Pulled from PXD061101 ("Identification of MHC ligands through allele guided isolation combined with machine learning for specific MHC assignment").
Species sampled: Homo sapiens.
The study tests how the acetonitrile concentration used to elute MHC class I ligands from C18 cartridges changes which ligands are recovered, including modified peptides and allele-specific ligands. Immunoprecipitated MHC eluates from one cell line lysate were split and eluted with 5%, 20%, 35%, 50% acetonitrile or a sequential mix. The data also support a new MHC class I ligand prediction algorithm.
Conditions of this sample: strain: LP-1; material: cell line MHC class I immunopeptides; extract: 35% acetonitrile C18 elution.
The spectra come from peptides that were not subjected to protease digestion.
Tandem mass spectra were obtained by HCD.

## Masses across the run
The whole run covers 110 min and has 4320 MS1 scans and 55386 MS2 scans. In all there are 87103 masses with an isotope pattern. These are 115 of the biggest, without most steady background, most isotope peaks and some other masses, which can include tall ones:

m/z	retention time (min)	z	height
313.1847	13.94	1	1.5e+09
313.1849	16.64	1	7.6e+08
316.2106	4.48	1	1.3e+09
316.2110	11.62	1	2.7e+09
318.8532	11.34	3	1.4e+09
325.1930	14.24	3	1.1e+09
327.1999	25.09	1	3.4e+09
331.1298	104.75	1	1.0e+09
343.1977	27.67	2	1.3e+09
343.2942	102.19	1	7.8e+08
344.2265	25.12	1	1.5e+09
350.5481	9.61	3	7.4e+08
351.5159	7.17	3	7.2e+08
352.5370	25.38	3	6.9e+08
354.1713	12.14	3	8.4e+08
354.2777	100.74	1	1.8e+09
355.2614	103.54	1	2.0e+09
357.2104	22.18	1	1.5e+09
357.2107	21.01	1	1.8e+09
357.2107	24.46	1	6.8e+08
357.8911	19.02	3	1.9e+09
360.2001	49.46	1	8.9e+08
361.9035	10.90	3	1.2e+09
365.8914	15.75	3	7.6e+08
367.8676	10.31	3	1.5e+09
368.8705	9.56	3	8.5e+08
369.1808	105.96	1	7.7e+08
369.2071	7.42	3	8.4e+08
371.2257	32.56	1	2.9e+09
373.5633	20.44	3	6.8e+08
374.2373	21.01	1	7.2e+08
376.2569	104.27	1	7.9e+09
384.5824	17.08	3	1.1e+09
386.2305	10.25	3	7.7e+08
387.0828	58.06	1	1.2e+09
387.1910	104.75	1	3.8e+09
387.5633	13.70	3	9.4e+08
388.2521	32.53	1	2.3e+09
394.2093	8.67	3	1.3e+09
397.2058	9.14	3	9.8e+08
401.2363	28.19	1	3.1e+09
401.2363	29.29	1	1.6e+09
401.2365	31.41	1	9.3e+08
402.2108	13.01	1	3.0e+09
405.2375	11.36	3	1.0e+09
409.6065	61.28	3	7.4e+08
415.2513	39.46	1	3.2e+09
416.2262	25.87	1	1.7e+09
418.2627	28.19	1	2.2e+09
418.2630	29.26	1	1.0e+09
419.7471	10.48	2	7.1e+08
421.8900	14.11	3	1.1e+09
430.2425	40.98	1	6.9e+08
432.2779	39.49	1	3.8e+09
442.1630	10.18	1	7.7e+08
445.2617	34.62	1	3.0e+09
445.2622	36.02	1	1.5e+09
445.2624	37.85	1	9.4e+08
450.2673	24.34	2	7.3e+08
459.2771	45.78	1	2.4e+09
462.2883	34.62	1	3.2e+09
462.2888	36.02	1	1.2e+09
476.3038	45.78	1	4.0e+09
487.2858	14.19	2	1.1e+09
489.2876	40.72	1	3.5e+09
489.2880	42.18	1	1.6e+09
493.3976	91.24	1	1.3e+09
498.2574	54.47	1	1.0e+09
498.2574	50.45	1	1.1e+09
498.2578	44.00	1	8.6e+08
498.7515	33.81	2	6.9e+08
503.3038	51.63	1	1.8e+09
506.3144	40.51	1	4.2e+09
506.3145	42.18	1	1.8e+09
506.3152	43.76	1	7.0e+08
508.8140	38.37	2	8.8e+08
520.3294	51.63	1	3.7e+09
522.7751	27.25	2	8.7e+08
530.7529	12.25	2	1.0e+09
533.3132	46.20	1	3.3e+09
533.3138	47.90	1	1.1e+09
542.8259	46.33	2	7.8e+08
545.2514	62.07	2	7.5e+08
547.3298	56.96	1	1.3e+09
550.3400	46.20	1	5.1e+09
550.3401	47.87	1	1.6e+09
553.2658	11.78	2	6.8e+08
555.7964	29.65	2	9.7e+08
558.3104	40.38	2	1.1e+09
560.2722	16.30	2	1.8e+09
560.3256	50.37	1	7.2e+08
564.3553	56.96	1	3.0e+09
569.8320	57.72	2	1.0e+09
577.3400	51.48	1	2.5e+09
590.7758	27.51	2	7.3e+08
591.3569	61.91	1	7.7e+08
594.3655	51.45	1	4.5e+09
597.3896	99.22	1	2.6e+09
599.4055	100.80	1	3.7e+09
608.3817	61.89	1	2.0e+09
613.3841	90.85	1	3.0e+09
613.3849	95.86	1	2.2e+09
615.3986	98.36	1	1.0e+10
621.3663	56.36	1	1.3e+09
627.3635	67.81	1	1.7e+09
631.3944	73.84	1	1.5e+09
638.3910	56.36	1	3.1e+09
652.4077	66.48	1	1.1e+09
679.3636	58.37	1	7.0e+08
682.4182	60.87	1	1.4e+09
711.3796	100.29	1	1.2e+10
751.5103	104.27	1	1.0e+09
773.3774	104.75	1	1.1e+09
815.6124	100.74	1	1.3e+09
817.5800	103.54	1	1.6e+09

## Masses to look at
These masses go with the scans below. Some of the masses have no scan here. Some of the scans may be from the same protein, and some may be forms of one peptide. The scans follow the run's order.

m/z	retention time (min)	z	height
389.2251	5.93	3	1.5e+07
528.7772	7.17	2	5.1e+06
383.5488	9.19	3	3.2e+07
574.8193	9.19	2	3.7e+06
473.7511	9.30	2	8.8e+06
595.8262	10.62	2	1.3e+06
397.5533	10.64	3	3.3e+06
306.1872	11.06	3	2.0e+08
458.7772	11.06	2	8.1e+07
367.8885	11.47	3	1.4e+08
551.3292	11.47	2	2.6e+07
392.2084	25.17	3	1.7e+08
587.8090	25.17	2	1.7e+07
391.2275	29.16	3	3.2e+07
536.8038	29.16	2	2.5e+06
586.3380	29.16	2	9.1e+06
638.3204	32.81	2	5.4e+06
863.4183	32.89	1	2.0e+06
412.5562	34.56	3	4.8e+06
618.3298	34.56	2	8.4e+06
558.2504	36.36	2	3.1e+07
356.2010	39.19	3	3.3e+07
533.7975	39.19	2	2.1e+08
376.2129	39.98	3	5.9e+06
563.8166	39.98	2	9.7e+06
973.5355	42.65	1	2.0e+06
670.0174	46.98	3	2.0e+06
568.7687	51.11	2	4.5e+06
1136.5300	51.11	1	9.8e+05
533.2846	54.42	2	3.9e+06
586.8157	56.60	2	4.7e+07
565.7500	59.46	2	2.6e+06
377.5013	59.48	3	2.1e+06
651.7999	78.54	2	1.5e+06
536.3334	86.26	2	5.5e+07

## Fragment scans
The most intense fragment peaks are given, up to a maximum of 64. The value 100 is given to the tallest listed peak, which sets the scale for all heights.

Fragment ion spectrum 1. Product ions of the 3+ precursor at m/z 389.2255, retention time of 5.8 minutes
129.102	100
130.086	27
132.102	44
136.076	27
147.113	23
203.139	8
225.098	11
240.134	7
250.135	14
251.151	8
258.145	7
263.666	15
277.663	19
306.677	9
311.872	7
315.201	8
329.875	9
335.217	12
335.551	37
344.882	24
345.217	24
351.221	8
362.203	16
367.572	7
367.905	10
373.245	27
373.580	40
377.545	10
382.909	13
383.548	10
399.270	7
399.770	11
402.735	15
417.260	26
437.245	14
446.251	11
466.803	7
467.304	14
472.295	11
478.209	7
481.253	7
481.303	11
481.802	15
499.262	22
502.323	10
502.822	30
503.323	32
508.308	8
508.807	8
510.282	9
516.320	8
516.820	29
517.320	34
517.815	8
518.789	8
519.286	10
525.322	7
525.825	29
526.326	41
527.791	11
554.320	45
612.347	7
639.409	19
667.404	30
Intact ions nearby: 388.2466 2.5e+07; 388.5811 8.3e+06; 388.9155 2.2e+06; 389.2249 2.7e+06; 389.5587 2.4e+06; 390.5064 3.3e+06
Likeliest peptide: RLFHLHSQK
Chance of being right: 0.99
Source protein: Lymphocyte antigen 75 (LY75, O60449)
Fragment ions: {"147.113": "y(1)", "362.203": "y(3)", "499.262": "y(4)", "250.135": "y(4)²⁺", "612.347": "y(5)", "306.677": "y(5)²⁺", "417.260": "b(3)", "554.320": "b(4)", "277.663": "b(4)²⁺", "667.404": "b(5)", "402.735": "b(6)²⁺", "446.251": "b(7)²⁺", "510.282": "b(8)²⁺", "129.102": "y(1)-H2O", "130.086": "y(1)-NH3", "258.145": "y(2)-NH3", "481.253": "y(4)-H2O", "437.245": "b(7)-H2O²⁺", "526.326": "a(4)", "639.409": "a(5)", "383.548": "precursor-NH3³⁺"}

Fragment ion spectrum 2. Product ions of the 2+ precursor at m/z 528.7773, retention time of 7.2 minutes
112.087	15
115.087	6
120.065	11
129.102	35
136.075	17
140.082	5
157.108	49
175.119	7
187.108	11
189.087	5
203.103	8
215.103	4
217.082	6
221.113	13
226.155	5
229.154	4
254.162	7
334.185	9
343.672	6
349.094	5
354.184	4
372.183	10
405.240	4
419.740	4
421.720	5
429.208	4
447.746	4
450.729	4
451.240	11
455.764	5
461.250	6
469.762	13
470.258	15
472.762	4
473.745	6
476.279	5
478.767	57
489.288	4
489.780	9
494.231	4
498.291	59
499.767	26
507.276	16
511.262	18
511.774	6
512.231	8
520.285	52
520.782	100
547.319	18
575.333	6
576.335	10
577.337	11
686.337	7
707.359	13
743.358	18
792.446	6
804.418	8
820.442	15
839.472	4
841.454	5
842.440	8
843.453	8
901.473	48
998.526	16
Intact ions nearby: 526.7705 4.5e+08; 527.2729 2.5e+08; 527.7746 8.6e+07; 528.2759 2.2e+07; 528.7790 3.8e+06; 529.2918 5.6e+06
Likeliest peptide: unidentified

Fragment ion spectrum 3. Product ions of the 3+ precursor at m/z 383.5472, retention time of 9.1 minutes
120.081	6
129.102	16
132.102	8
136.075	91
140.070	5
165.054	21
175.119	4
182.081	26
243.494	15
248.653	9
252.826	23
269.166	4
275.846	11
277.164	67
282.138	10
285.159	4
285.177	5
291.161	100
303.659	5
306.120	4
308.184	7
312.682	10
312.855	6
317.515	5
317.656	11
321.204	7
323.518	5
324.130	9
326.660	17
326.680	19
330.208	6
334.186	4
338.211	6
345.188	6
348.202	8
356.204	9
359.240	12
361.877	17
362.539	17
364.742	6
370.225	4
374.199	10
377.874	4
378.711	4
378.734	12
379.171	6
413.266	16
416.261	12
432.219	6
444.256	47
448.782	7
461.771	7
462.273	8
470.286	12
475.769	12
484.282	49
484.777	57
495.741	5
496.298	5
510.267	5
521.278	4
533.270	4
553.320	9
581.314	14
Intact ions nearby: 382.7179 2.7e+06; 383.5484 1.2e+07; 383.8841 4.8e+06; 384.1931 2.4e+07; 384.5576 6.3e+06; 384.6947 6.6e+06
Likeliest peptide: RFRKAPPNY
Chance of being right: 0.90
Source protein: RNA polymerase-associated protein RTF1 homolog (RTF1, Q92541)
Fragment ions: {"182.081": "y(1)", "345.188": "y(6)²⁺", "330.208": "b(5)²⁺", "378.734": "b(6)²⁺", "484.282": "b(8)²⁺", "321.204": "b(5)-H2O²⁺", "370.225": "b(6)-NH3²⁺", "475.769": "b(8)-NH3²⁺", "377.874": "precursor-NH3³⁺", "120.081": "imm. F", "136.075": "imm. Y"}

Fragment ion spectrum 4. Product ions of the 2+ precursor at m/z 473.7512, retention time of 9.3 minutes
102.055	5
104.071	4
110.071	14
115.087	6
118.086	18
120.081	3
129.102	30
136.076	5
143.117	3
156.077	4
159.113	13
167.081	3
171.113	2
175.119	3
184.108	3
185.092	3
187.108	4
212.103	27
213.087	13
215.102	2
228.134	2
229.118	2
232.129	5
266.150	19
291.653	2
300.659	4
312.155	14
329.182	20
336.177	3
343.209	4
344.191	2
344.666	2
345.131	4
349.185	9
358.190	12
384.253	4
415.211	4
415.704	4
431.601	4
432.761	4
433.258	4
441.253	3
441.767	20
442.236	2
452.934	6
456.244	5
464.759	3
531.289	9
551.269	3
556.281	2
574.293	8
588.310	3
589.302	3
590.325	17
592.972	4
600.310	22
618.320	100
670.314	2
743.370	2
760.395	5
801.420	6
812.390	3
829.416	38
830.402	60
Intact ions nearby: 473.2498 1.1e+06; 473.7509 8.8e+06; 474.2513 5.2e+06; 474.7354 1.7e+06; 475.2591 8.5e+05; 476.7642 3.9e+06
Likeliest peptide: SVRSTSPNV
Chance of being right: 0.90
Source protein: Nucleoprotein TPR (TPR, P12270)
Fragment ions: {"118.086": "y(1)", "232.129": "y(2)", "329.182": "y(3)", "760.395": "y(7)", "187.108": "b(2)", "343.209": "b(3)", "531.289": "b(5)", "266.150": "b(5)²⁺", "618.320": "b(6)", "358.190": "b(7)²⁺", "829.416": "b(8)", "415.211": "b(8)²⁺", "215.102": "y(2)-NH3", "312.155": "y(3)-NH3", "743.370": "y(7)-NH3", "600.310": "b(6)-H2O", "300.659": "b(6)-H2O²⁺", "349.185": "b(7)-H2O²⁺", "812.390": "b(8)-NH3", "159.113": "a(2)", "590.325": "a(6)", "801.420": "a(8)", "167.081": "SP-H2O internal", "184.108": "PN-CO internal", "185.092": "SP internal", "212.103": "PN internal"}

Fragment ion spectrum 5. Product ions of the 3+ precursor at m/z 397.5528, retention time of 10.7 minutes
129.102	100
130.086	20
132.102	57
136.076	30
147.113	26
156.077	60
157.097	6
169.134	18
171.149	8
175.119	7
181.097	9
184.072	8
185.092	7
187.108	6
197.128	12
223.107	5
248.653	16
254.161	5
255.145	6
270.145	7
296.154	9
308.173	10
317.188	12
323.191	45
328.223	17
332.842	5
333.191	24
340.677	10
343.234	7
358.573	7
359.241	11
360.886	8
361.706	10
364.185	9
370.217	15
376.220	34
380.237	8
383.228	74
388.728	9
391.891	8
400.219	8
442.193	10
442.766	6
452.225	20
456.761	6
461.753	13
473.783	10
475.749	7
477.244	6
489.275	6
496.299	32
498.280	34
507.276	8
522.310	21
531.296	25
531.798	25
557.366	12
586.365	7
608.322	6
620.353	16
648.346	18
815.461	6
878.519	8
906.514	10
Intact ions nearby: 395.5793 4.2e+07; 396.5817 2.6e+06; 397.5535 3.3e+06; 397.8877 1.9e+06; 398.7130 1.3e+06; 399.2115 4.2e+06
Likeliest peptide: M[+15.9949]PSSSKTKPVL
Chance of being right: 0.90
Source protein: Mediator of RNA polymerase II transcription subunit 12 (MED12, Q93074)
Fragment ions: {"132.102": "y(1)", "328.223": "y(3)", "557.366": "y(5)", "343.234": "y(6)²⁺", "473.783": "y(9)²⁺", "522.310": "y(10)²⁺", "181.097": "b(2)-CH4SO", "442.193": "b(5)-CH4SO", "376.220": "precursor-CH4SO³⁺"}

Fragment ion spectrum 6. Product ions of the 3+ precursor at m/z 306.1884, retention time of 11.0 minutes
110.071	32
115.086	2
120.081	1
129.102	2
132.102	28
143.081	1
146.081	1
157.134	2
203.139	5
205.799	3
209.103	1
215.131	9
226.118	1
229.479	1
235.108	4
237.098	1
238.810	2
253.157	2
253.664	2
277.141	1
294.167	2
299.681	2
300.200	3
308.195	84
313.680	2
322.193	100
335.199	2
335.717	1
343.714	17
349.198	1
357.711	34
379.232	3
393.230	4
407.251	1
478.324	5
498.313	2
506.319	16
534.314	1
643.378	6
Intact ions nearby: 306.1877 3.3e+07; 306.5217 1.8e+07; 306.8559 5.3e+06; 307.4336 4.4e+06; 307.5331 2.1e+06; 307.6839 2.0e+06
Likeliest peptide: HRLVHAAL
Chance of being right: 0.99
Source protein: BolA-like protein 1 (BOLA1, Q9Y3E2)
Fragment ions: {"132.102": "y(1)", "203.139": "y(2)", "294.167": "b(2)", "407.251": "b(3)", "506.319": "b(4)", "253.664": "b(4)²⁺", "643.378": "b(5)", "322.193": "b(5)²⁺", "357.711": "b(6)²⁺", "393.230": "b(7)²⁺", "277.141": "b(2)-NH3", "313.680": "b(5)-NH3²⁺", "349.198": "b(6)-NH3²⁺", "478.324": "a(4)", "115.086": "AA-CO internal", "143.081": "AA internal", "209.103": "HA internal", "110.071": "imm. H"}

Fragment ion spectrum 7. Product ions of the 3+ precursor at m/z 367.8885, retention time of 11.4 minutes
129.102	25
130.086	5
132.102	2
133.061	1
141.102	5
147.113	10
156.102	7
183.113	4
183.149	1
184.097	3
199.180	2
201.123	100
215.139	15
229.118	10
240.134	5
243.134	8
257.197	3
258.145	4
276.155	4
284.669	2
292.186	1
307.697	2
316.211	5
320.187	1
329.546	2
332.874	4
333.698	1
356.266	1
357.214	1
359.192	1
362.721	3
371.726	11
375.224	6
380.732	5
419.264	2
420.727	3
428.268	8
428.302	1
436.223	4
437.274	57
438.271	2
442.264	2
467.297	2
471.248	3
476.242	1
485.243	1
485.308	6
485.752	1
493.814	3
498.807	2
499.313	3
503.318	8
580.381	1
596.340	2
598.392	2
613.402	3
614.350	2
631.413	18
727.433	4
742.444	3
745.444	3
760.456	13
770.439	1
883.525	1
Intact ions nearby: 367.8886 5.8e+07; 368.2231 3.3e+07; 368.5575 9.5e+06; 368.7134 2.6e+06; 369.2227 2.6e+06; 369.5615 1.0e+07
Likeliest peptide: DILEKKVEK
Chance of being right: 0.99
Source protein: Heat shock protein HSP 90-alpha (HSP90AA1, P07900)
Fragment ions: {"147.113": "y(1)", "276.155": "y(2)", "375.224": "y(3)", "503.318": "y(4)", "631.413": "y(5)", "316.211": "y(5)²⁺", "760.456": "y(6)", "380.732": "y(6)²⁺", "437.274": "y(7)²⁺", "493.814": "y(8)²⁺", "329.546": "y(8)³⁺", "229.118": "b(2)", "471.248": "b(4)", "727.433": "b(6)", "129.102": "y(1)-H2O", "130.086": "y(1)-NH3", "258.145": "y(2)-H2O", "357.214": "y(3)-H2O", "485.308": "y(4)-H2O", "613.402": "y(5)-H2O", "307.697": "y(5)-NH3²⁺", "742.444": "y(6)-H2O", "371.726": "y(6)-H2O²⁺", "428.268": "y(7)-H2O²⁺", "201.123": "a(2)", "215.139": "LE-CO internal", "243.134": "LE internal", "257.197": "KK internal", "356.266": "KKV internal"}

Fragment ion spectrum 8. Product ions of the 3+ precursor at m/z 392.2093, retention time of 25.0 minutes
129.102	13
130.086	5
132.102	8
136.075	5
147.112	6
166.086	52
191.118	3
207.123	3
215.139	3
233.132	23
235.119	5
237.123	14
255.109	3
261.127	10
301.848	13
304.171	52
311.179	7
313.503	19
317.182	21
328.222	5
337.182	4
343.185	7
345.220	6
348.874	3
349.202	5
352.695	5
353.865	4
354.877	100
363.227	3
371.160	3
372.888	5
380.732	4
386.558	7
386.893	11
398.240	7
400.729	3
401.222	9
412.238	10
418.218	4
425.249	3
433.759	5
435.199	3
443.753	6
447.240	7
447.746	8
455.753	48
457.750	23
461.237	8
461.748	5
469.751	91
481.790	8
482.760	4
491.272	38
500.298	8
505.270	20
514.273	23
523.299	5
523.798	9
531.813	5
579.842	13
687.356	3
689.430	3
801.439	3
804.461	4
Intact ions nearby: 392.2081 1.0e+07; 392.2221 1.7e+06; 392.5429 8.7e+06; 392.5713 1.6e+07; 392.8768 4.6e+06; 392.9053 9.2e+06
Likeliest peptide: DRYLRPHAF
Chance of being right: 0.99
Source protein: Nuclear factor of activated T-cells, cytoplasmic 3 (NFATC3, Q12968)
Fragment ions: {"166.086": "y(1)", "237.123": "y(2)", "353.865": "y(8)³⁺", "435.199": "b(3)", "352.695": "b(5)²⁺", "801.439": "b(6)", "401.222": "b(6)²⁺", "469.751": "b(7)²⁺", "505.270": "b(8)²⁺", "255.109": "b(2)-NH3", "687.356": "b(5)-NH3", "461.237": "b(7)-NH3²⁺", "136.075": "imm. Y"}

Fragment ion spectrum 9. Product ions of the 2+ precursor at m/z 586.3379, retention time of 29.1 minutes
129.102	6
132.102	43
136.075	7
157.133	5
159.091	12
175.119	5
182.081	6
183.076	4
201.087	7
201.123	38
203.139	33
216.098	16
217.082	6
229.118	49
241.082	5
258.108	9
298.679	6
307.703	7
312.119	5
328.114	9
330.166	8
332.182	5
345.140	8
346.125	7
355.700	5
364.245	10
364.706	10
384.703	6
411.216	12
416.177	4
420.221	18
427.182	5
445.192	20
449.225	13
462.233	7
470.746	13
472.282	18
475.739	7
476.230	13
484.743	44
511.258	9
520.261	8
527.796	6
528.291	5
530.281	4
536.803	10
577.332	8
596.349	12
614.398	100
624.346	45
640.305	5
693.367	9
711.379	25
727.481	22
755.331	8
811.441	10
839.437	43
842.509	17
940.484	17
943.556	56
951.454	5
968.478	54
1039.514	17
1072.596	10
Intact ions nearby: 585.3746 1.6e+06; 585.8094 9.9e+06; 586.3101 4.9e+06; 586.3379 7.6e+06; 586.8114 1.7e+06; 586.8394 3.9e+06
Likeliest peptide: VETDIPLKTR
Chance of being right: 0.99
Source protein: Nuclear factor of activated T-cells, cytoplasmic 3 (NFATC3, Q12968)
Fragment ions: {"175.119": "y(1)", "614.398": "y(5)", "307.703": "y(5)²⁺", "727.481": "y(6)", "364.245": "y(6)²⁺", "842.509": "y(7)", "943.556": "y(8)", "472.282": "y(8)²⁺", "1072.596": "y(9)", "536.803": "y(9)²⁺", "229.118": "b(2)", "330.166": "b(3)", "445.192": "b(4)", "527.796": "y(9)-H2O²⁺", "528.291": "y(9)-NH3²⁺", "427.182": "b(4)-H2O", "201.123": "a(2)", "577.332": "precursor-H2O²⁺", "328.114": "ETD-H2O internal", "346.125": "ETD internal"}

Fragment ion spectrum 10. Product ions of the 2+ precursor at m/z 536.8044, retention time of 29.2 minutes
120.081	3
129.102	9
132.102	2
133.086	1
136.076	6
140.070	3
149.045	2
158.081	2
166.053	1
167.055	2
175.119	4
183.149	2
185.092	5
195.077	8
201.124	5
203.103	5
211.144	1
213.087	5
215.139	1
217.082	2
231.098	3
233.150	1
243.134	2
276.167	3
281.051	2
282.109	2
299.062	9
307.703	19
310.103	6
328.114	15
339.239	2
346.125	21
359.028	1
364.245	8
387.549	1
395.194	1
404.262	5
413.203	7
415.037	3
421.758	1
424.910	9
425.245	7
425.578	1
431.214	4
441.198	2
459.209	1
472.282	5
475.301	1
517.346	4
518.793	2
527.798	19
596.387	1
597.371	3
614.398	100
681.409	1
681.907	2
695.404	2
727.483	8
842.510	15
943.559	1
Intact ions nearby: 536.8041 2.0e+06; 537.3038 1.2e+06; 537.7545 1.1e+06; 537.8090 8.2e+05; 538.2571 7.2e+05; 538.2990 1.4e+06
Against scan 9, the neutral mass is about 99.07 Da lighter. The peaks in common include scan 9's y(1), y(5), y(5)²⁺, y(6), y(6)²⁺, y(7), y(8) and y(8)²⁺. Moved by the same mass: that scan's b(3) to 231.098 (b(2) here), b(4) to 346.125 (b(3) here).
Likeliest peptide: ETDIPLKTR
Chance of being right: 0.99
Source protein: Nuclear factor of activated T-cells, cytoplasmic 3 (NFATC3, Q12968)
Fragment ions: {"175.119": "y(1)", "276.167": "y(2)", "404.262": "y(3)", "517.346": "y(4)", "614.398": "y(5)", "307.703": "y(5)²⁺", "727.483": "y(6)", "364.245": "y(6)²⁺", "842.510": "y(7)", "421.758": "y(7)²⁺", "943.559": "y(8)", "472.282": "y(8)²⁺", "231.098": "b(2)", "346.125": "b(3)", "459.209": "b(4)", "596.387": "y(5)-H2O", "597.371": "y(5)-NH3", "213.087": "b(2)-H2O", "328.114": "b(3)-H2O", "441.198": "b(4)-H2O", "203.103": "a(2)", "431.214": "a(4)", "527.798": "precursor-H2O²⁺", "183.149": "IP-CO internal", "211.144": "IP internal", "217.082": "TD internal", "339.239": "PLK internal"}

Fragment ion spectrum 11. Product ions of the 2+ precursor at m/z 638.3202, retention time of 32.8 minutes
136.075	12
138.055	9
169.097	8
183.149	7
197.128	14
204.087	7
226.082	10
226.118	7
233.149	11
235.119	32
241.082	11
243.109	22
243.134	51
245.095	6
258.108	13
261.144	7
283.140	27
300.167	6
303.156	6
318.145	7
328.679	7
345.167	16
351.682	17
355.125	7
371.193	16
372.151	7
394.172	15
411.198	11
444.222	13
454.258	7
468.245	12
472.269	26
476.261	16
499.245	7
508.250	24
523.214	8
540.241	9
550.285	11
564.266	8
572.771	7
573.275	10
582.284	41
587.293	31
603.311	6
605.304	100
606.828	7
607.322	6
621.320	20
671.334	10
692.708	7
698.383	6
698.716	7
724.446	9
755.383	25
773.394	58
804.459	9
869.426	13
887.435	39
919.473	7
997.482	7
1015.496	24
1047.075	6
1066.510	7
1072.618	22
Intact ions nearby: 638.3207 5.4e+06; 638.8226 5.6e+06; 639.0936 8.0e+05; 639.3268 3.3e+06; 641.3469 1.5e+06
Likeliest peptide: HPQIEPANQEL
Chance of being right: 0.99
Source protein: Nucleoprotein TPR (TPR, P12270)
Fragment ions: {"261.144": "y(2)", "671.334": "y(6)", "235.119": "b(2)", "476.261": "b(4)", "605.304": "b(5)", "303.156": "b(5)²⁺", "351.682": "b(6)²⁺", "773.394": "b(7)", "887.435": "b(8)", "444.222": "b(8)²⁺", "1015.496": "b(9)", "508.250": "b(9)²⁺", "572.771": "b(10)²⁺", "243.134": "y(2)-H2O", "371.193": "y(3)-H2O", "345.167": "b(3)-H2O", "587.293": "b(5)-H2O", "755.383": "b(7)-H2O", "869.426": "b(8)-H2O", "997.482": "b(9)-H2O", "499.245": "b(9)-H2O²⁺", "169.097": "PA internal", "226.118": "PQ internal", "243.109": "NQ internal", "258.108": "QE internal", "283.140": "PAN internal", "372.151": "NQE internal", "411.198": "PANQ internal", "468.245": "PQIE internal", "540.241": "PANQE internal"}

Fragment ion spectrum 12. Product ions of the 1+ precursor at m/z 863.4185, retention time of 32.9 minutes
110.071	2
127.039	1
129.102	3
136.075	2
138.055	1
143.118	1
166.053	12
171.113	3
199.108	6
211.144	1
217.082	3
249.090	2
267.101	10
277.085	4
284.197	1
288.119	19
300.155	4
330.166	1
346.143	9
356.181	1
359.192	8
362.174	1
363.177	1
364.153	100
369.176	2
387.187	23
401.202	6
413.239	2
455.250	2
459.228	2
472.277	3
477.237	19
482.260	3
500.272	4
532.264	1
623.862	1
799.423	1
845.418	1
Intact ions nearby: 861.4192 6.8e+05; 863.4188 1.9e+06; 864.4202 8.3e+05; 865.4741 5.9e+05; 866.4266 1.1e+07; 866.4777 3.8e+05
Likeliest peptide: SEAVLPTM[+15.9949]
Chance of being right: 0.99
Source protein: Transmembrane and coiled-coil domain-containing protein 4 (TMCO4, Q5TGY1)
Fragment ions: {"166.053": "y(1)", "267.101": "y(2)", "364.153": "y(3)", "477.237": "y(4)", "217.082": "b(2)", "288.119": "b(3)", "387.187": "b(4)", "500.272": "b(5)", "249.090": "y(2)-H2O", "300.155": "y(3)-CH4SO", "346.143": "y(3)-H2O", "413.239": "y(4)-CH4SO", "459.228": "y(4)-H2O", "369.176": "b(4)-H2O", "482.260": "b(5)-H2O", "359.192": "a(4)", "472.277": "a(5)", "799.423": "precursor-CH4SO", "143.118": "AV-CO internal", "171.113": "AV internal", "199.108": "PT internal", "211.144": "LP internal", "284.197": "AVL internal"}

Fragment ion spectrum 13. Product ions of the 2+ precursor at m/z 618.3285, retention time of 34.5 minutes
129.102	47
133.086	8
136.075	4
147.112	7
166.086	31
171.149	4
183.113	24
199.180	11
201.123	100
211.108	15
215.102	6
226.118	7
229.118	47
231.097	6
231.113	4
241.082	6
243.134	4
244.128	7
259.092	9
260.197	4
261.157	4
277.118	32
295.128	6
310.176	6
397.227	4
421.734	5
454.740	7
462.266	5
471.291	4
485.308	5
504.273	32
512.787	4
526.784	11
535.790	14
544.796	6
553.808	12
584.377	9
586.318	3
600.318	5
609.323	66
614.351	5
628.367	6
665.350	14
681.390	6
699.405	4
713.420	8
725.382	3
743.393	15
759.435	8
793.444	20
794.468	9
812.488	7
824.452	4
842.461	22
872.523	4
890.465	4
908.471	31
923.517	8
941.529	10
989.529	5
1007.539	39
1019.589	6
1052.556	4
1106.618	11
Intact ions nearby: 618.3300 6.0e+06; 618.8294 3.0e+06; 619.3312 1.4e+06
Likeliest peptide: EVVDKKIEEF
Chance of being right: 0.99
Source protein: Nardilysin (NRDC, O43847)
Fragment ions: {"166.086": "y(1)", "295.128": "y(2)", "665.350": "y(5)", "793.444": "y(6)", "397.227": "y(6)²⁺", "908.471": "y(7)", "454.740": "y(7)²⁺", "1007.539": "y(8)", "504.273": "y(8)²⁺", "1106.618": "y(9)", "553.808": "y(9)²⁺", "229.118": "b(2)", "699.405": "b(6)", "812.488": "b(7)", "941.529": "b(8)", "535.790": "b(9)²⁺", "277.118": "y(2)-H2O", "890.465": "y(7)-H2O", "989.529": "y(8)-H2O", "211.108": "b(2)-H2O", "310.176": "b(3)-H2O", "681.390": "b(6)-H2O", "923.517": "b(8)-H2O", "462.266": "b(8)-H2O²⁺", "1052.556": "b(9)-H2O", "526.784": "b(9)-H2O²⁺", "201.123": "a(2)", "609.323": "precursor-H2O²⁺", "215.102": "VD internal", "231.097": "EE-CO internal", "241.082": "EE-H2O internal", "243.134": "IE internal", "244.128": "DK internal", "259.092": "EE internal", "471.291": "VDKK internal", "485.308": "DKKI internal"}

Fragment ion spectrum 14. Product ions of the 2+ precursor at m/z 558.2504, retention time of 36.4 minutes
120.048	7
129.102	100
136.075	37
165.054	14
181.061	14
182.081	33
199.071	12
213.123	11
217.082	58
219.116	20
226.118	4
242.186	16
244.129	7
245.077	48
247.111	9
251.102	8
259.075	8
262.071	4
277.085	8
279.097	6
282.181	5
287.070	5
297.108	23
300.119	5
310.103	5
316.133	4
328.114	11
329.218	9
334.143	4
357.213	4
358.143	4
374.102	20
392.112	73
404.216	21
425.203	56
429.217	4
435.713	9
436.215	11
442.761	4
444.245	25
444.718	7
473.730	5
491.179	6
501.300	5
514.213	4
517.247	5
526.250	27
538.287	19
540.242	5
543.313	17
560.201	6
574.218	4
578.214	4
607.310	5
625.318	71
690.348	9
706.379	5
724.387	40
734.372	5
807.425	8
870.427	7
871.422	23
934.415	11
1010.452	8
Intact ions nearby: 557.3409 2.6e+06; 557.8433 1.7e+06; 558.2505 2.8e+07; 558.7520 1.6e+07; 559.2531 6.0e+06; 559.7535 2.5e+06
Likeliest peptide: DEM[+15.9949]VSLKDY
Chance of being right: 0.99
Source protein: Heat shock protein HSP 90-alpha (HSP90AA1, P07900)
Fragment ions: {"182.081": "y(1)", "297.108": "y(2)", "425.203": "y(3)", "538.287": "y(4)", "625.318": "y(5)", "724.387": "y(6)", "871.422": "y(7)", "436.215": "y(7)²⁺", "245.077": "b(2)", "392.112": "b(3)", "491.179": "b(4)", "578.214": "b(5)", "934.415": "b(8)", "279.097": "y(2)-H2O", "607.310": "y(5)-H2O", "706.379": "y(6)-H2O", "807.425": "y(7)-CH4SO", "404.216": "y(7)-CH4SO²⁺", "328.114": "b(3)-CH4SO", "374.102": "b(3)-H2O", "514.213": "b(5)-CH4SO", "560.201": "b(5)-H2O", "217.082": "a(2)", "526.250": "precursor-CH4SO²⁺", "219.116": "M[+15.9949]V-CO internal", "242.186": "LK internal", "244.129": "KD internal", "247.111": "M[+15.9949]V internal", "259.075": "EM[+15.9949]-H2O internal", "277.085": "EM[+15.9949] internal", "316.133": "M[+15.9949]VS-H2O internal", "329.218": "SLK internal", "334.143": "M[+15.9949]VS internal", "357.213": "LKD internal", "444.245": "SLKD internal", "136.075": "imm. Y"}

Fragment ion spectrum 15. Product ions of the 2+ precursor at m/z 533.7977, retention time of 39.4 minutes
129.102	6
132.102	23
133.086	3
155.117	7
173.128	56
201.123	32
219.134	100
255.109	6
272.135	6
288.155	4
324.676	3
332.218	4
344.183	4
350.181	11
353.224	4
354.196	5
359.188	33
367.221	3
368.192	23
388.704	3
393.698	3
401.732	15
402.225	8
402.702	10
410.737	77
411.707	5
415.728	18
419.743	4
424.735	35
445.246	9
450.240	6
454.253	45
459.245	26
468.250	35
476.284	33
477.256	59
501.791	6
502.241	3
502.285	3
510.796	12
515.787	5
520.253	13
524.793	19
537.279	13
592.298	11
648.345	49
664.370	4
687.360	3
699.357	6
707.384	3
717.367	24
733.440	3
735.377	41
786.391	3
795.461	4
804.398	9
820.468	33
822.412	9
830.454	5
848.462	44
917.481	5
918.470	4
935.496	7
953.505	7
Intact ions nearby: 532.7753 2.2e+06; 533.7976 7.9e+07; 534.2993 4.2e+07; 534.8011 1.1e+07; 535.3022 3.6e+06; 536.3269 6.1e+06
Likeliest peptide: DRFTKSISI
Chance of being right: 0.99
Source protein: Lanosterol synthase (LSS, P48449)
Fragment ions: {"132.102": "y(1)", "219.134": "y(2)", "332.218": "y(3)", "795.461": "y(7)", "476.284": "y(8)²⁺", "272.135": "b(2)", "520.253": "b(4)", "648.345": "b(5)", "324.676": "b(5)²⁺", "735.377": "b(6)", "368.192": "b(6)²⁺", "848.462": "b(7)", "424.735": "b(7)²⁺", "935.496": "b(8)", "468.250": "b(8)²⁺", "201.123": "y(2)-H2O", "255.109": "b(2)-NH3", "502.241": "b(4)-H2O", "717.367": "b(6)-H2O", "359.188": "b(6)-H2O²⁺", "830.454": "b(7)-H2O", "415.728": "b(7)-H2O²⁺", "917.481": "b(8)-H2O", "918.470": "b(8)-NH3", "459.245": "b(8)-H2O²⁺", "707.384": "a(6)", "820.468": "a(7)", "524.793": "precursor-H2O²⁺", "288.155": "SIS internal"}

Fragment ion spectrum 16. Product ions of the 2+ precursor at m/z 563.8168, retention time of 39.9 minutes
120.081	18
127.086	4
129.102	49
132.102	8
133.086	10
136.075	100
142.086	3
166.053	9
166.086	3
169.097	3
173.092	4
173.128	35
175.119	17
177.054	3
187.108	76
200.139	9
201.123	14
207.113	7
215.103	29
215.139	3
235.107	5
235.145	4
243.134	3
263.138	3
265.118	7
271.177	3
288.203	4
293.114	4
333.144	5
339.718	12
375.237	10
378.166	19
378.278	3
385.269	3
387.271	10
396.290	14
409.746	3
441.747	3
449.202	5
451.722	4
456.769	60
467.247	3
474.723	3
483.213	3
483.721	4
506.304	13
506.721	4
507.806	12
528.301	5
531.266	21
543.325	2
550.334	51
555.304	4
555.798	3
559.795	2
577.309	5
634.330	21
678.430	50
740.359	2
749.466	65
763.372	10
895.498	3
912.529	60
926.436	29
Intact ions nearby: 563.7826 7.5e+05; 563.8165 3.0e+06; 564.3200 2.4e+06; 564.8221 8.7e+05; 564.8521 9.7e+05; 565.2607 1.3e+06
Likeliest peptide: DVYAKYVLR
Chance of being right: 0.99
Source protein: Mediator of RNA polymerase II transcription subunit 12 (MED12, Q93074)
Fragment ions: {"175.119": "y(1)", "288.203": "y(2)", "387.271": "y(3)", "550.334": "y(4)", "678.430": "y(5)", "339.718": "y(5)²⁺", "749.466": "y(6)", "375.237": "y(6)²⁺", "912.529": "y(7)", "456.769": "y(7)²⁺", "506.304": "y(8)²⁺", "215.103": "b(2)", "378.166": "b(3)", "449.202": "b(4)", "740.359": "b(6)", "271.177": "y(2)-NH3", "895.498": "y(7)-NH3", "187.108": "a(2)", "555.304": "precursor-NH3²⁺", "200.139": "AK internal", "207.113": "YA-CO internal", "235.107": "YA internal", "235.145": "VY-CO internal", "263.138": "VY internal", "136.075": "imm. Y"}

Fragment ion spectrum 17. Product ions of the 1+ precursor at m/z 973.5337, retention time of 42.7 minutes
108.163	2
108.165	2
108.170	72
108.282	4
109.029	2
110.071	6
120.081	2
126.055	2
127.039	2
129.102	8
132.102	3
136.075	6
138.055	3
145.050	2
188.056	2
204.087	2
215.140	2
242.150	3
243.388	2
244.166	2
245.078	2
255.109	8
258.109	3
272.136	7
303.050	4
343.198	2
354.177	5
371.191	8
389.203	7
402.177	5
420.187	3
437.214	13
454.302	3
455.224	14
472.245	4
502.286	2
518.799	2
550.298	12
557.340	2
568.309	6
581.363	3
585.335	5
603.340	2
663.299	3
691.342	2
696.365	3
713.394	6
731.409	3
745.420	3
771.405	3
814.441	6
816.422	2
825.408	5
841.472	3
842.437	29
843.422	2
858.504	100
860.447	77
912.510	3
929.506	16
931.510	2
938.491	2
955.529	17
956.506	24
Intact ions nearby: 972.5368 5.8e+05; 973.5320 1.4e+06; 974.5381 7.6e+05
Likeliest peptide: DRVTIQEL
Chance of being right: 0.99
Source protein: Beclin-1 (BECN1, Q14457)
Fragment ions: {"132.102": "y(1)", "389.203": "y(3)", "502.286": "y(4)", "603.340": "y(5)", "858.504": "y(7)", "272.136": "b(2)", "585.335": "b(5)", "713.394": "b(6)", "842.437": "b(7)", "371.191": "y(3)-H2O", "841.472": "y(7)-NH3", "455.224": "b(4)-NH3", "568.309": "b(5)-NH3", "696.365": "b(6)-NH3", "825.408": "b(7)-NH3", "557.340": "a(5)", "814.441": "a(7)", "955.529": "precursor-H2O", "956.506": "precursor-NH3", "215.140": "TI internal", "242.150": "IQ internal", "258.109": "QE internal", "343.198": "TIQ internal"}

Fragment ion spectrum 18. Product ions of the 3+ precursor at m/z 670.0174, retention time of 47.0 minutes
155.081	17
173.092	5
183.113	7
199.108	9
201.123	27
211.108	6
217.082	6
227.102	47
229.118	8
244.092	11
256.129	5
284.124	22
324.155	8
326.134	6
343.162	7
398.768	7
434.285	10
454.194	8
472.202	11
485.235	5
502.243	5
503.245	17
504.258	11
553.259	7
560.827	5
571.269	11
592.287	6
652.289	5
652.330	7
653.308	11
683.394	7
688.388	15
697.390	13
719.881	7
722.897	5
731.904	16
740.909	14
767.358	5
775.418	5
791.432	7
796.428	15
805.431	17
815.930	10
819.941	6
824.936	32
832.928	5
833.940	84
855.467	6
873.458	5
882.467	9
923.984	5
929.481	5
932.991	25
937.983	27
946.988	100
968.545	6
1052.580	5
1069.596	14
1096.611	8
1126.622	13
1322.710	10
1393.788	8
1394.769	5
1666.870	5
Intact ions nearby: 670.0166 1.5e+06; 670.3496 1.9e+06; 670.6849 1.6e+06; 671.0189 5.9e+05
Likeliest peptide: EVDQVKRLTGPGLSEGPEP
Chance of being right: 0.99
Source protein: Marginal zone B- and B1-cell-specific protein (MZB1, Q8WU39)
Fragment ions: {"229.118": "b(2)", "472.202": "b(4)", "571.269": "b(5)", "855.467": "b(7)", "968.545": "b(8)", "1069.596": "b(9)", "1126.622": "b(10)", "1393.788": "b(13)", "697.390": "b(13)²⁺", "740.909": "b(14)²⁺", "805.431": "b(15)²⁺", "1666.870": "b(16)", "833.940": "b(16)²⁺", "882.467": "b(17)²⁺", "946.988": "b(18)²⁺", "227.102": "y(2)-H2O", "324.155": "y(3)-H2O", "767.358": "y(8)-H2O", "211.108": "b(2)-H2O", "326.134": "b(3)-H2O", "454.194": "b(4)-H2O", "553.259": "b(5)-H2O", "1052.580": "b(9)-NH3", "688.388": "b(13)-H2O²⁺", "731.904": "b(14)-H2O²⁺", "796.428": "b(15)-H2O²⁺", "824.936": "b(16)-H2O²⁺", "873.458": "b(17)-H2O²⁺", "937.983": "b(18)-H2O²⁺", "201.123": "a(2)", "155.081": "GP internal", "217.082": "SE internal", "244.092": "DQ internal", "256.129": "TGP internal", "284.124": "EGP internal", "343.162": "VDQ internal"}

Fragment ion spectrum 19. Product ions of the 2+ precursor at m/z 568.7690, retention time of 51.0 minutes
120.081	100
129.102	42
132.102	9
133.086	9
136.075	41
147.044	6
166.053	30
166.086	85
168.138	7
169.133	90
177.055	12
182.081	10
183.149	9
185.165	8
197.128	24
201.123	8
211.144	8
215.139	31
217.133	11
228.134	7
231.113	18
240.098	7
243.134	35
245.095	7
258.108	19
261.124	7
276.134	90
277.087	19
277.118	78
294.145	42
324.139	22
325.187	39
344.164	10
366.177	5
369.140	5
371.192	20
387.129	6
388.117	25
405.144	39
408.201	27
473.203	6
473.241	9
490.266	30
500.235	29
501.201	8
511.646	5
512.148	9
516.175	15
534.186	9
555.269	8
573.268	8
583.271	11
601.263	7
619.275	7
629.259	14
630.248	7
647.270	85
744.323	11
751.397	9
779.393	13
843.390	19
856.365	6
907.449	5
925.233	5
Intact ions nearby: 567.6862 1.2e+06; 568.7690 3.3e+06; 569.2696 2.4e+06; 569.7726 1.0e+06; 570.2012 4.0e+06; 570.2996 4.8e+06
Likeliest peptide: LEQEM[+15.9949]PVQF
Chance of being right: 0.99
Source protein: Nardilysin (NRDC, O43847)
Fragment ions: {"166.086": "y(1)", "294.145": "y(2)", "490.266": "y(4)", "243.134": "b(2)", "371.192": "b(3)", "500.235": "b(4)", "647.270": "b(5)", "744.323": "b(6)", "843.390": "b(7)", "276.134": "y(2)-H2O", "277.118": "y(2)-NH3", "473.241": "y(4)-NH3", "583.271": "b(5)-CH4SO", "629.259": "b(5)-H2O", "630.248": "b(5)-NH3", "779.393": "b(7)-CH4SO", "907.449": "b(8)-CH4SO", "215.139": "a(2)", "619.275": "a(5)", "169.133": "PV-CO internal", "197.128": "PV internal", "228.134": "VQ internal", "240.098": "EQ-H2O internal", "245.095": "M[+15.9949]P internal", "258.108": "EQ internal", "277.087": "EM[+15.9949] internal", "325.187": "PVQ internal", "344.164": "M[+15.9949]PV internal", "405.144": "QEM[+15.9949] internal", "473.203": "EM[+15.9949]PV internal", "534.186": "EQEM[+15.9949] internal", "120.081": "imm. F"}

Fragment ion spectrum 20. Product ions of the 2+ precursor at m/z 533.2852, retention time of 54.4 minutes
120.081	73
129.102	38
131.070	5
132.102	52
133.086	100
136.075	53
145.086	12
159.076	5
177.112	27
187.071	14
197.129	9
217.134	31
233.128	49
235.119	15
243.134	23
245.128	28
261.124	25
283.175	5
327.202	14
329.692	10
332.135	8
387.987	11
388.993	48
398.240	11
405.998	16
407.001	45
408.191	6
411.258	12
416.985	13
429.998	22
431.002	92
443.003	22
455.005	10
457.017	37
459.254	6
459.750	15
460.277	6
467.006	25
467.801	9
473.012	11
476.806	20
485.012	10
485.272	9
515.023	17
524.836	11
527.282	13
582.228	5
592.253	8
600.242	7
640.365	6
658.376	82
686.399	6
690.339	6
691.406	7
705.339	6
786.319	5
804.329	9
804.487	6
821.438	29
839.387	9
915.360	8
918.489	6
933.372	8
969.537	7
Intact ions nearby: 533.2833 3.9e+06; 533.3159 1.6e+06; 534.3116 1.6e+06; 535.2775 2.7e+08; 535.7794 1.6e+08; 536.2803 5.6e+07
Likeliest peptide: FPYPTKAEL
Chance of being right: 0.99
Source protein: Zinc fingers and homeoboxes protein 3 (ZHX3, Q9H4I2)
Fragment ions: {"132.102": "y(1)", "460.277": "y(4)", "658.376": "y(6)", "329.692": "y(6)²⁺", "821.438": "y(7)", "918.489": "y(8)", "459.750": "y(8)²⁺", "245.128": "b(2)", "408.191": "b(3)", "243.134": "y(2)-H2O", "640.365": "y(6)-H2O", "217.134": "a(2)", "327.202": "PTK internal", "398.240": "PTKA internal", "527.282": "PTKAE internal", "120.081": "imm. F", "136.075": "imm. Y"}

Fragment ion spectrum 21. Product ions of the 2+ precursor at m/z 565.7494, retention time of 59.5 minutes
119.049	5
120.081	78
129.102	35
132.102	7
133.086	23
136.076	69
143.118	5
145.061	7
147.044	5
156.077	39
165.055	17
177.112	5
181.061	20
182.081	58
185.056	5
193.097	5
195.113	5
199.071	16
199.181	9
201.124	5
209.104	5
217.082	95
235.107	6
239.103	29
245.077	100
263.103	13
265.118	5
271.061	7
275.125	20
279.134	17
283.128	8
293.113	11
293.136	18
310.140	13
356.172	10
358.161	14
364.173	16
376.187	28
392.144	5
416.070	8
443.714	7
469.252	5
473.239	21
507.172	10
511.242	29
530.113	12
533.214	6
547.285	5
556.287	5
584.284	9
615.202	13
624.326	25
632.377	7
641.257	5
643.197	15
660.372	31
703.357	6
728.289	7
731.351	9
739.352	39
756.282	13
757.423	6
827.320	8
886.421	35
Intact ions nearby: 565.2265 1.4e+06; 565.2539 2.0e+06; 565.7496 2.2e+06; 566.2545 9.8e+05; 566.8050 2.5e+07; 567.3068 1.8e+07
Likeliest peptide: DEFDLFAHH
Chance of being right: 0.99
Source protein: Origin recognition complex subunit 4 (ORC4, O43929)
Fragment ions: {"156.077": "y(1)", "293.136": "y(2)", "364.173": "y(3)", "511.242": "y(4)", "624.326": "y(5)", "739.352": "y(6)", "886.421": "y(7)", "443.714": "y(7)²⁺", "245.077": "b(2)", "392.144": "b(3)", "507.172": "b(4)", "275.125": "y(2)-H2O", "217.082": "a(2)", "209.104": "AH internal", "235.107": "FD-CO internal", "263.103": "FD internal", "356.172": "FAH internal", "376.187": "FDL internal", "469.252": "LFAH internal", "120.081": "imm. F"}

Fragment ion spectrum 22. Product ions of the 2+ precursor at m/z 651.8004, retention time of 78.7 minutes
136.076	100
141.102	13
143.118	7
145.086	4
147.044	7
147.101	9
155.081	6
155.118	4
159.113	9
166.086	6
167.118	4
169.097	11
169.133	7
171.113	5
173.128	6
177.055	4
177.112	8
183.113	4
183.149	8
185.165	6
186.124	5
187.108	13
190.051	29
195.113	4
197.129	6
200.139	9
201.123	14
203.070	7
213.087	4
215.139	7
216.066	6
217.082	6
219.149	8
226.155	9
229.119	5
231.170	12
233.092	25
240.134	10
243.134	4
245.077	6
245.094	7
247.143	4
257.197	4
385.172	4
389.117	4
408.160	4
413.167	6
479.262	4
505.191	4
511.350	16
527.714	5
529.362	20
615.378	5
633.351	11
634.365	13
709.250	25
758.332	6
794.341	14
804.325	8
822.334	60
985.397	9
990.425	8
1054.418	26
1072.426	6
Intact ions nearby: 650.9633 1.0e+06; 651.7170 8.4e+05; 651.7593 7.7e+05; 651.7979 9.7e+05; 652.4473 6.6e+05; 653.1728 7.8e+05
Likeliest peptide: M[+15.9949]PYEDGIYSVI
Chance of being right: 0.99
Source protein: Lymphocyte antigen 75 (LY75, O60449)
Fragment ions: {"231.170": "y(2)", "245.094": "b(2)", "408.160": "b(3)", "709.250": "b(6)", "822.334": "b(7)", "985.397": "b(8)", "1072.426": "b(9)", "758.332": "b(7)-CH4SO", "804.325": "b(7)-H2O", "1054.418": "b(9)-H2O", "794.341": "a(7)", "505.191": "PYED internal", "136.076": "imm. Y"}

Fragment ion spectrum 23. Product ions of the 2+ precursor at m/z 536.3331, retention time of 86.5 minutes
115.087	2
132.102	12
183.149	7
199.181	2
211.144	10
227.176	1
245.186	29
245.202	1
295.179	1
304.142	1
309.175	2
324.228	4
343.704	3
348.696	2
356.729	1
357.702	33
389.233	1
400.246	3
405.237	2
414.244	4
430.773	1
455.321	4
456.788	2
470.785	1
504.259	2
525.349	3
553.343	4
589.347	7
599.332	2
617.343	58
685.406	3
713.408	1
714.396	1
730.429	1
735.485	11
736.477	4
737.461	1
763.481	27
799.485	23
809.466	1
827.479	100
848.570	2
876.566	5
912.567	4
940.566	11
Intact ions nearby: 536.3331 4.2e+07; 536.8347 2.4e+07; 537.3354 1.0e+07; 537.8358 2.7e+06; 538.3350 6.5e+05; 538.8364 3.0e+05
Likeliest peptide: M[+15.9949]RLSLPLLL
Chance of being right: 0.99
Source protein: Marginal zone B- and B1-cell-specific protein (MZB1, Q8WU39)
Fragment ions: {"132.102": "y(1)", "245.186": "y(2)", "455.321": "y(4)", "304.142": "b(2)", "504.259": "b(4)", "617.343": "b(5)", "309.175": "b(5)²⁺", "714.396": "b(6)", "357.702": "b(6)²⁺", "827.479": "b(7)", "414.244": "b(7)²⁺", "940.566": "b(8)", "470.785": "b(8)²⁺", "227.176": "y(2)-H2O", "553.343": "b(5)-CH4SO", "599.332": "b(5)-H2O", "348.696": "b(6)-H2O²⁺", "763.481": "b(7)-CH4SO", "809.466": "b(7)-H2O", "405.237": "b(7)-H2O²⁺", "876.566": "b(8)-CH4SO", "389.233": "a(3)", "589.347": "a(5)", "799.485": "a(7)", "912.567": "a(8)", "183.149": "LP-CO internal", "211.144": "LP internal", "324.228": "LPL internal"}

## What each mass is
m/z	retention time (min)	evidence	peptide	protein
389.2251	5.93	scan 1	RLFHLHSQK	LY75
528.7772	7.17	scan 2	unassigned	-
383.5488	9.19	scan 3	RFRKAPPNY	RTF1
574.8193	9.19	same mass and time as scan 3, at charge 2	RFRKAPPNY	RTF1
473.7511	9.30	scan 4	SVRSTSPNV	TPR
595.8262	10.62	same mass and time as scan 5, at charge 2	M[+15.9949]PSSSKTKPVL	MED12
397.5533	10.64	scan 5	M[+15.9949]PSSSKTKPVL	MED12
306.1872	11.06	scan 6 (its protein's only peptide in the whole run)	HRLVHAAL	BOLA1 (rests on one peptide)
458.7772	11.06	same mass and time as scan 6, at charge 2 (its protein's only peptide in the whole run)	HRLVHAAL	BOLA1 (rests on one peptide)
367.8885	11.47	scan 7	DILEKKVEK	HSP90AA1
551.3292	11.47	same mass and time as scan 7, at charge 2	DILEKKVEK	HSP90AA1
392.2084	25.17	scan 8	DRYLRPHAF	NFATC3
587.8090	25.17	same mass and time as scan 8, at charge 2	DRYLRPHAF	NFATC3
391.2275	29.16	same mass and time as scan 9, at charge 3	VETDIPLKTR	NFATC3
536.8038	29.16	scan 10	ETDIPLKTR	NFATC3
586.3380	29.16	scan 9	VETDIPLKTR	NFATC3
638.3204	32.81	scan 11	HPQIEPANQEL	TPR
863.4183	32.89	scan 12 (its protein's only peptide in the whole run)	SEAVLPTM[+15.9949]	TMCO4 (rests on one peptide)
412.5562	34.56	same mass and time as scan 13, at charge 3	EVVDKKIEEF	NRDC
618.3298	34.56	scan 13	EVVDKKIEEF	NRDC
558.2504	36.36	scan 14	DEM[+15.9949]VSLKDY	HSP90AA1
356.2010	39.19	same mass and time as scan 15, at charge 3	DRFTKSISI	LSS
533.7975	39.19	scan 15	DRFTKSISI	LSS
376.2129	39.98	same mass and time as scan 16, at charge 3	DVYAKYVLR	MED12
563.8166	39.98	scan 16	DVYAKYVLR	MED12
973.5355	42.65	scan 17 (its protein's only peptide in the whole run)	DRVTIQEL	BECN1 (rests on one peptide)
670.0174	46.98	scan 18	EVDQVKRLTGPGLSEGPEP	MZB1
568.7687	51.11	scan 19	LEQEM[+15.9949]PVQF	NRDC
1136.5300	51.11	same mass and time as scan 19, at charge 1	LEQEM[+15.9949]PVQF	NRDC
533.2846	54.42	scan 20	FPYPTKAEL	ZHX3
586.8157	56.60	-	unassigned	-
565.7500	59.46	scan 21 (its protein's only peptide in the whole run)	DEFDLFAHH	ORC4 (rests on one peptide)
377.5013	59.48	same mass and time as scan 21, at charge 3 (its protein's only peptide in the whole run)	DEFDLFAHH	ORC4 (rests on one peptide)
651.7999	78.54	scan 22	M[+15.9949]PYEDGIYSVI	LY75
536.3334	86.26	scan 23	M[+15.9949]RLSLPLLL	MZB1

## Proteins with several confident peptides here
- Scans 1 and 22: 2 peptides of Lymphocyte antigen 75 (LY75, O60449). These scans cover residues 74-82 and 1399-1409 of its 1722 residues.
- Scans 4 and 11: 2 peptides of Nucleoprotein TPR (TPR, P12270). These scans cover residues 1747-1755 and 1783-1793 of its 2363 residues.
- Scans 5 and 16: 2 peptides of Mediator of RNA polymerase II transcription subunit 12 (MED12, Q93074). These scans cover residues 1276-1284 and 1407-1417 of its 2177 residues.
- Scans 7 and 14: 2 peptides of Heat shock protein HSP 90-alpha (HSP90AA1, P07900). These scans cover residues 472-480 and 577-585 of its 732 residues.
- Scans 8, 9 and 10: 3 peptides of Nuclear factor of activated T-cells, cytoplasmic 3 (NFATC3, Q12968). These scans cover residues 332-341 and 487-495 of its 1075 residues.
- Scans 13 and 19: 2 peptides of Nardilysin (NRDC, O43847). These scans cover residues 886-894 and 989-998 of its 1151 residues.
- Scans 18 and 23: 2 peptides of Marginal zone B- and B1-cell-specific protein (MZB1, Q8WU39). These scans cover residues 1-9 and 106-124 of its 189 residues.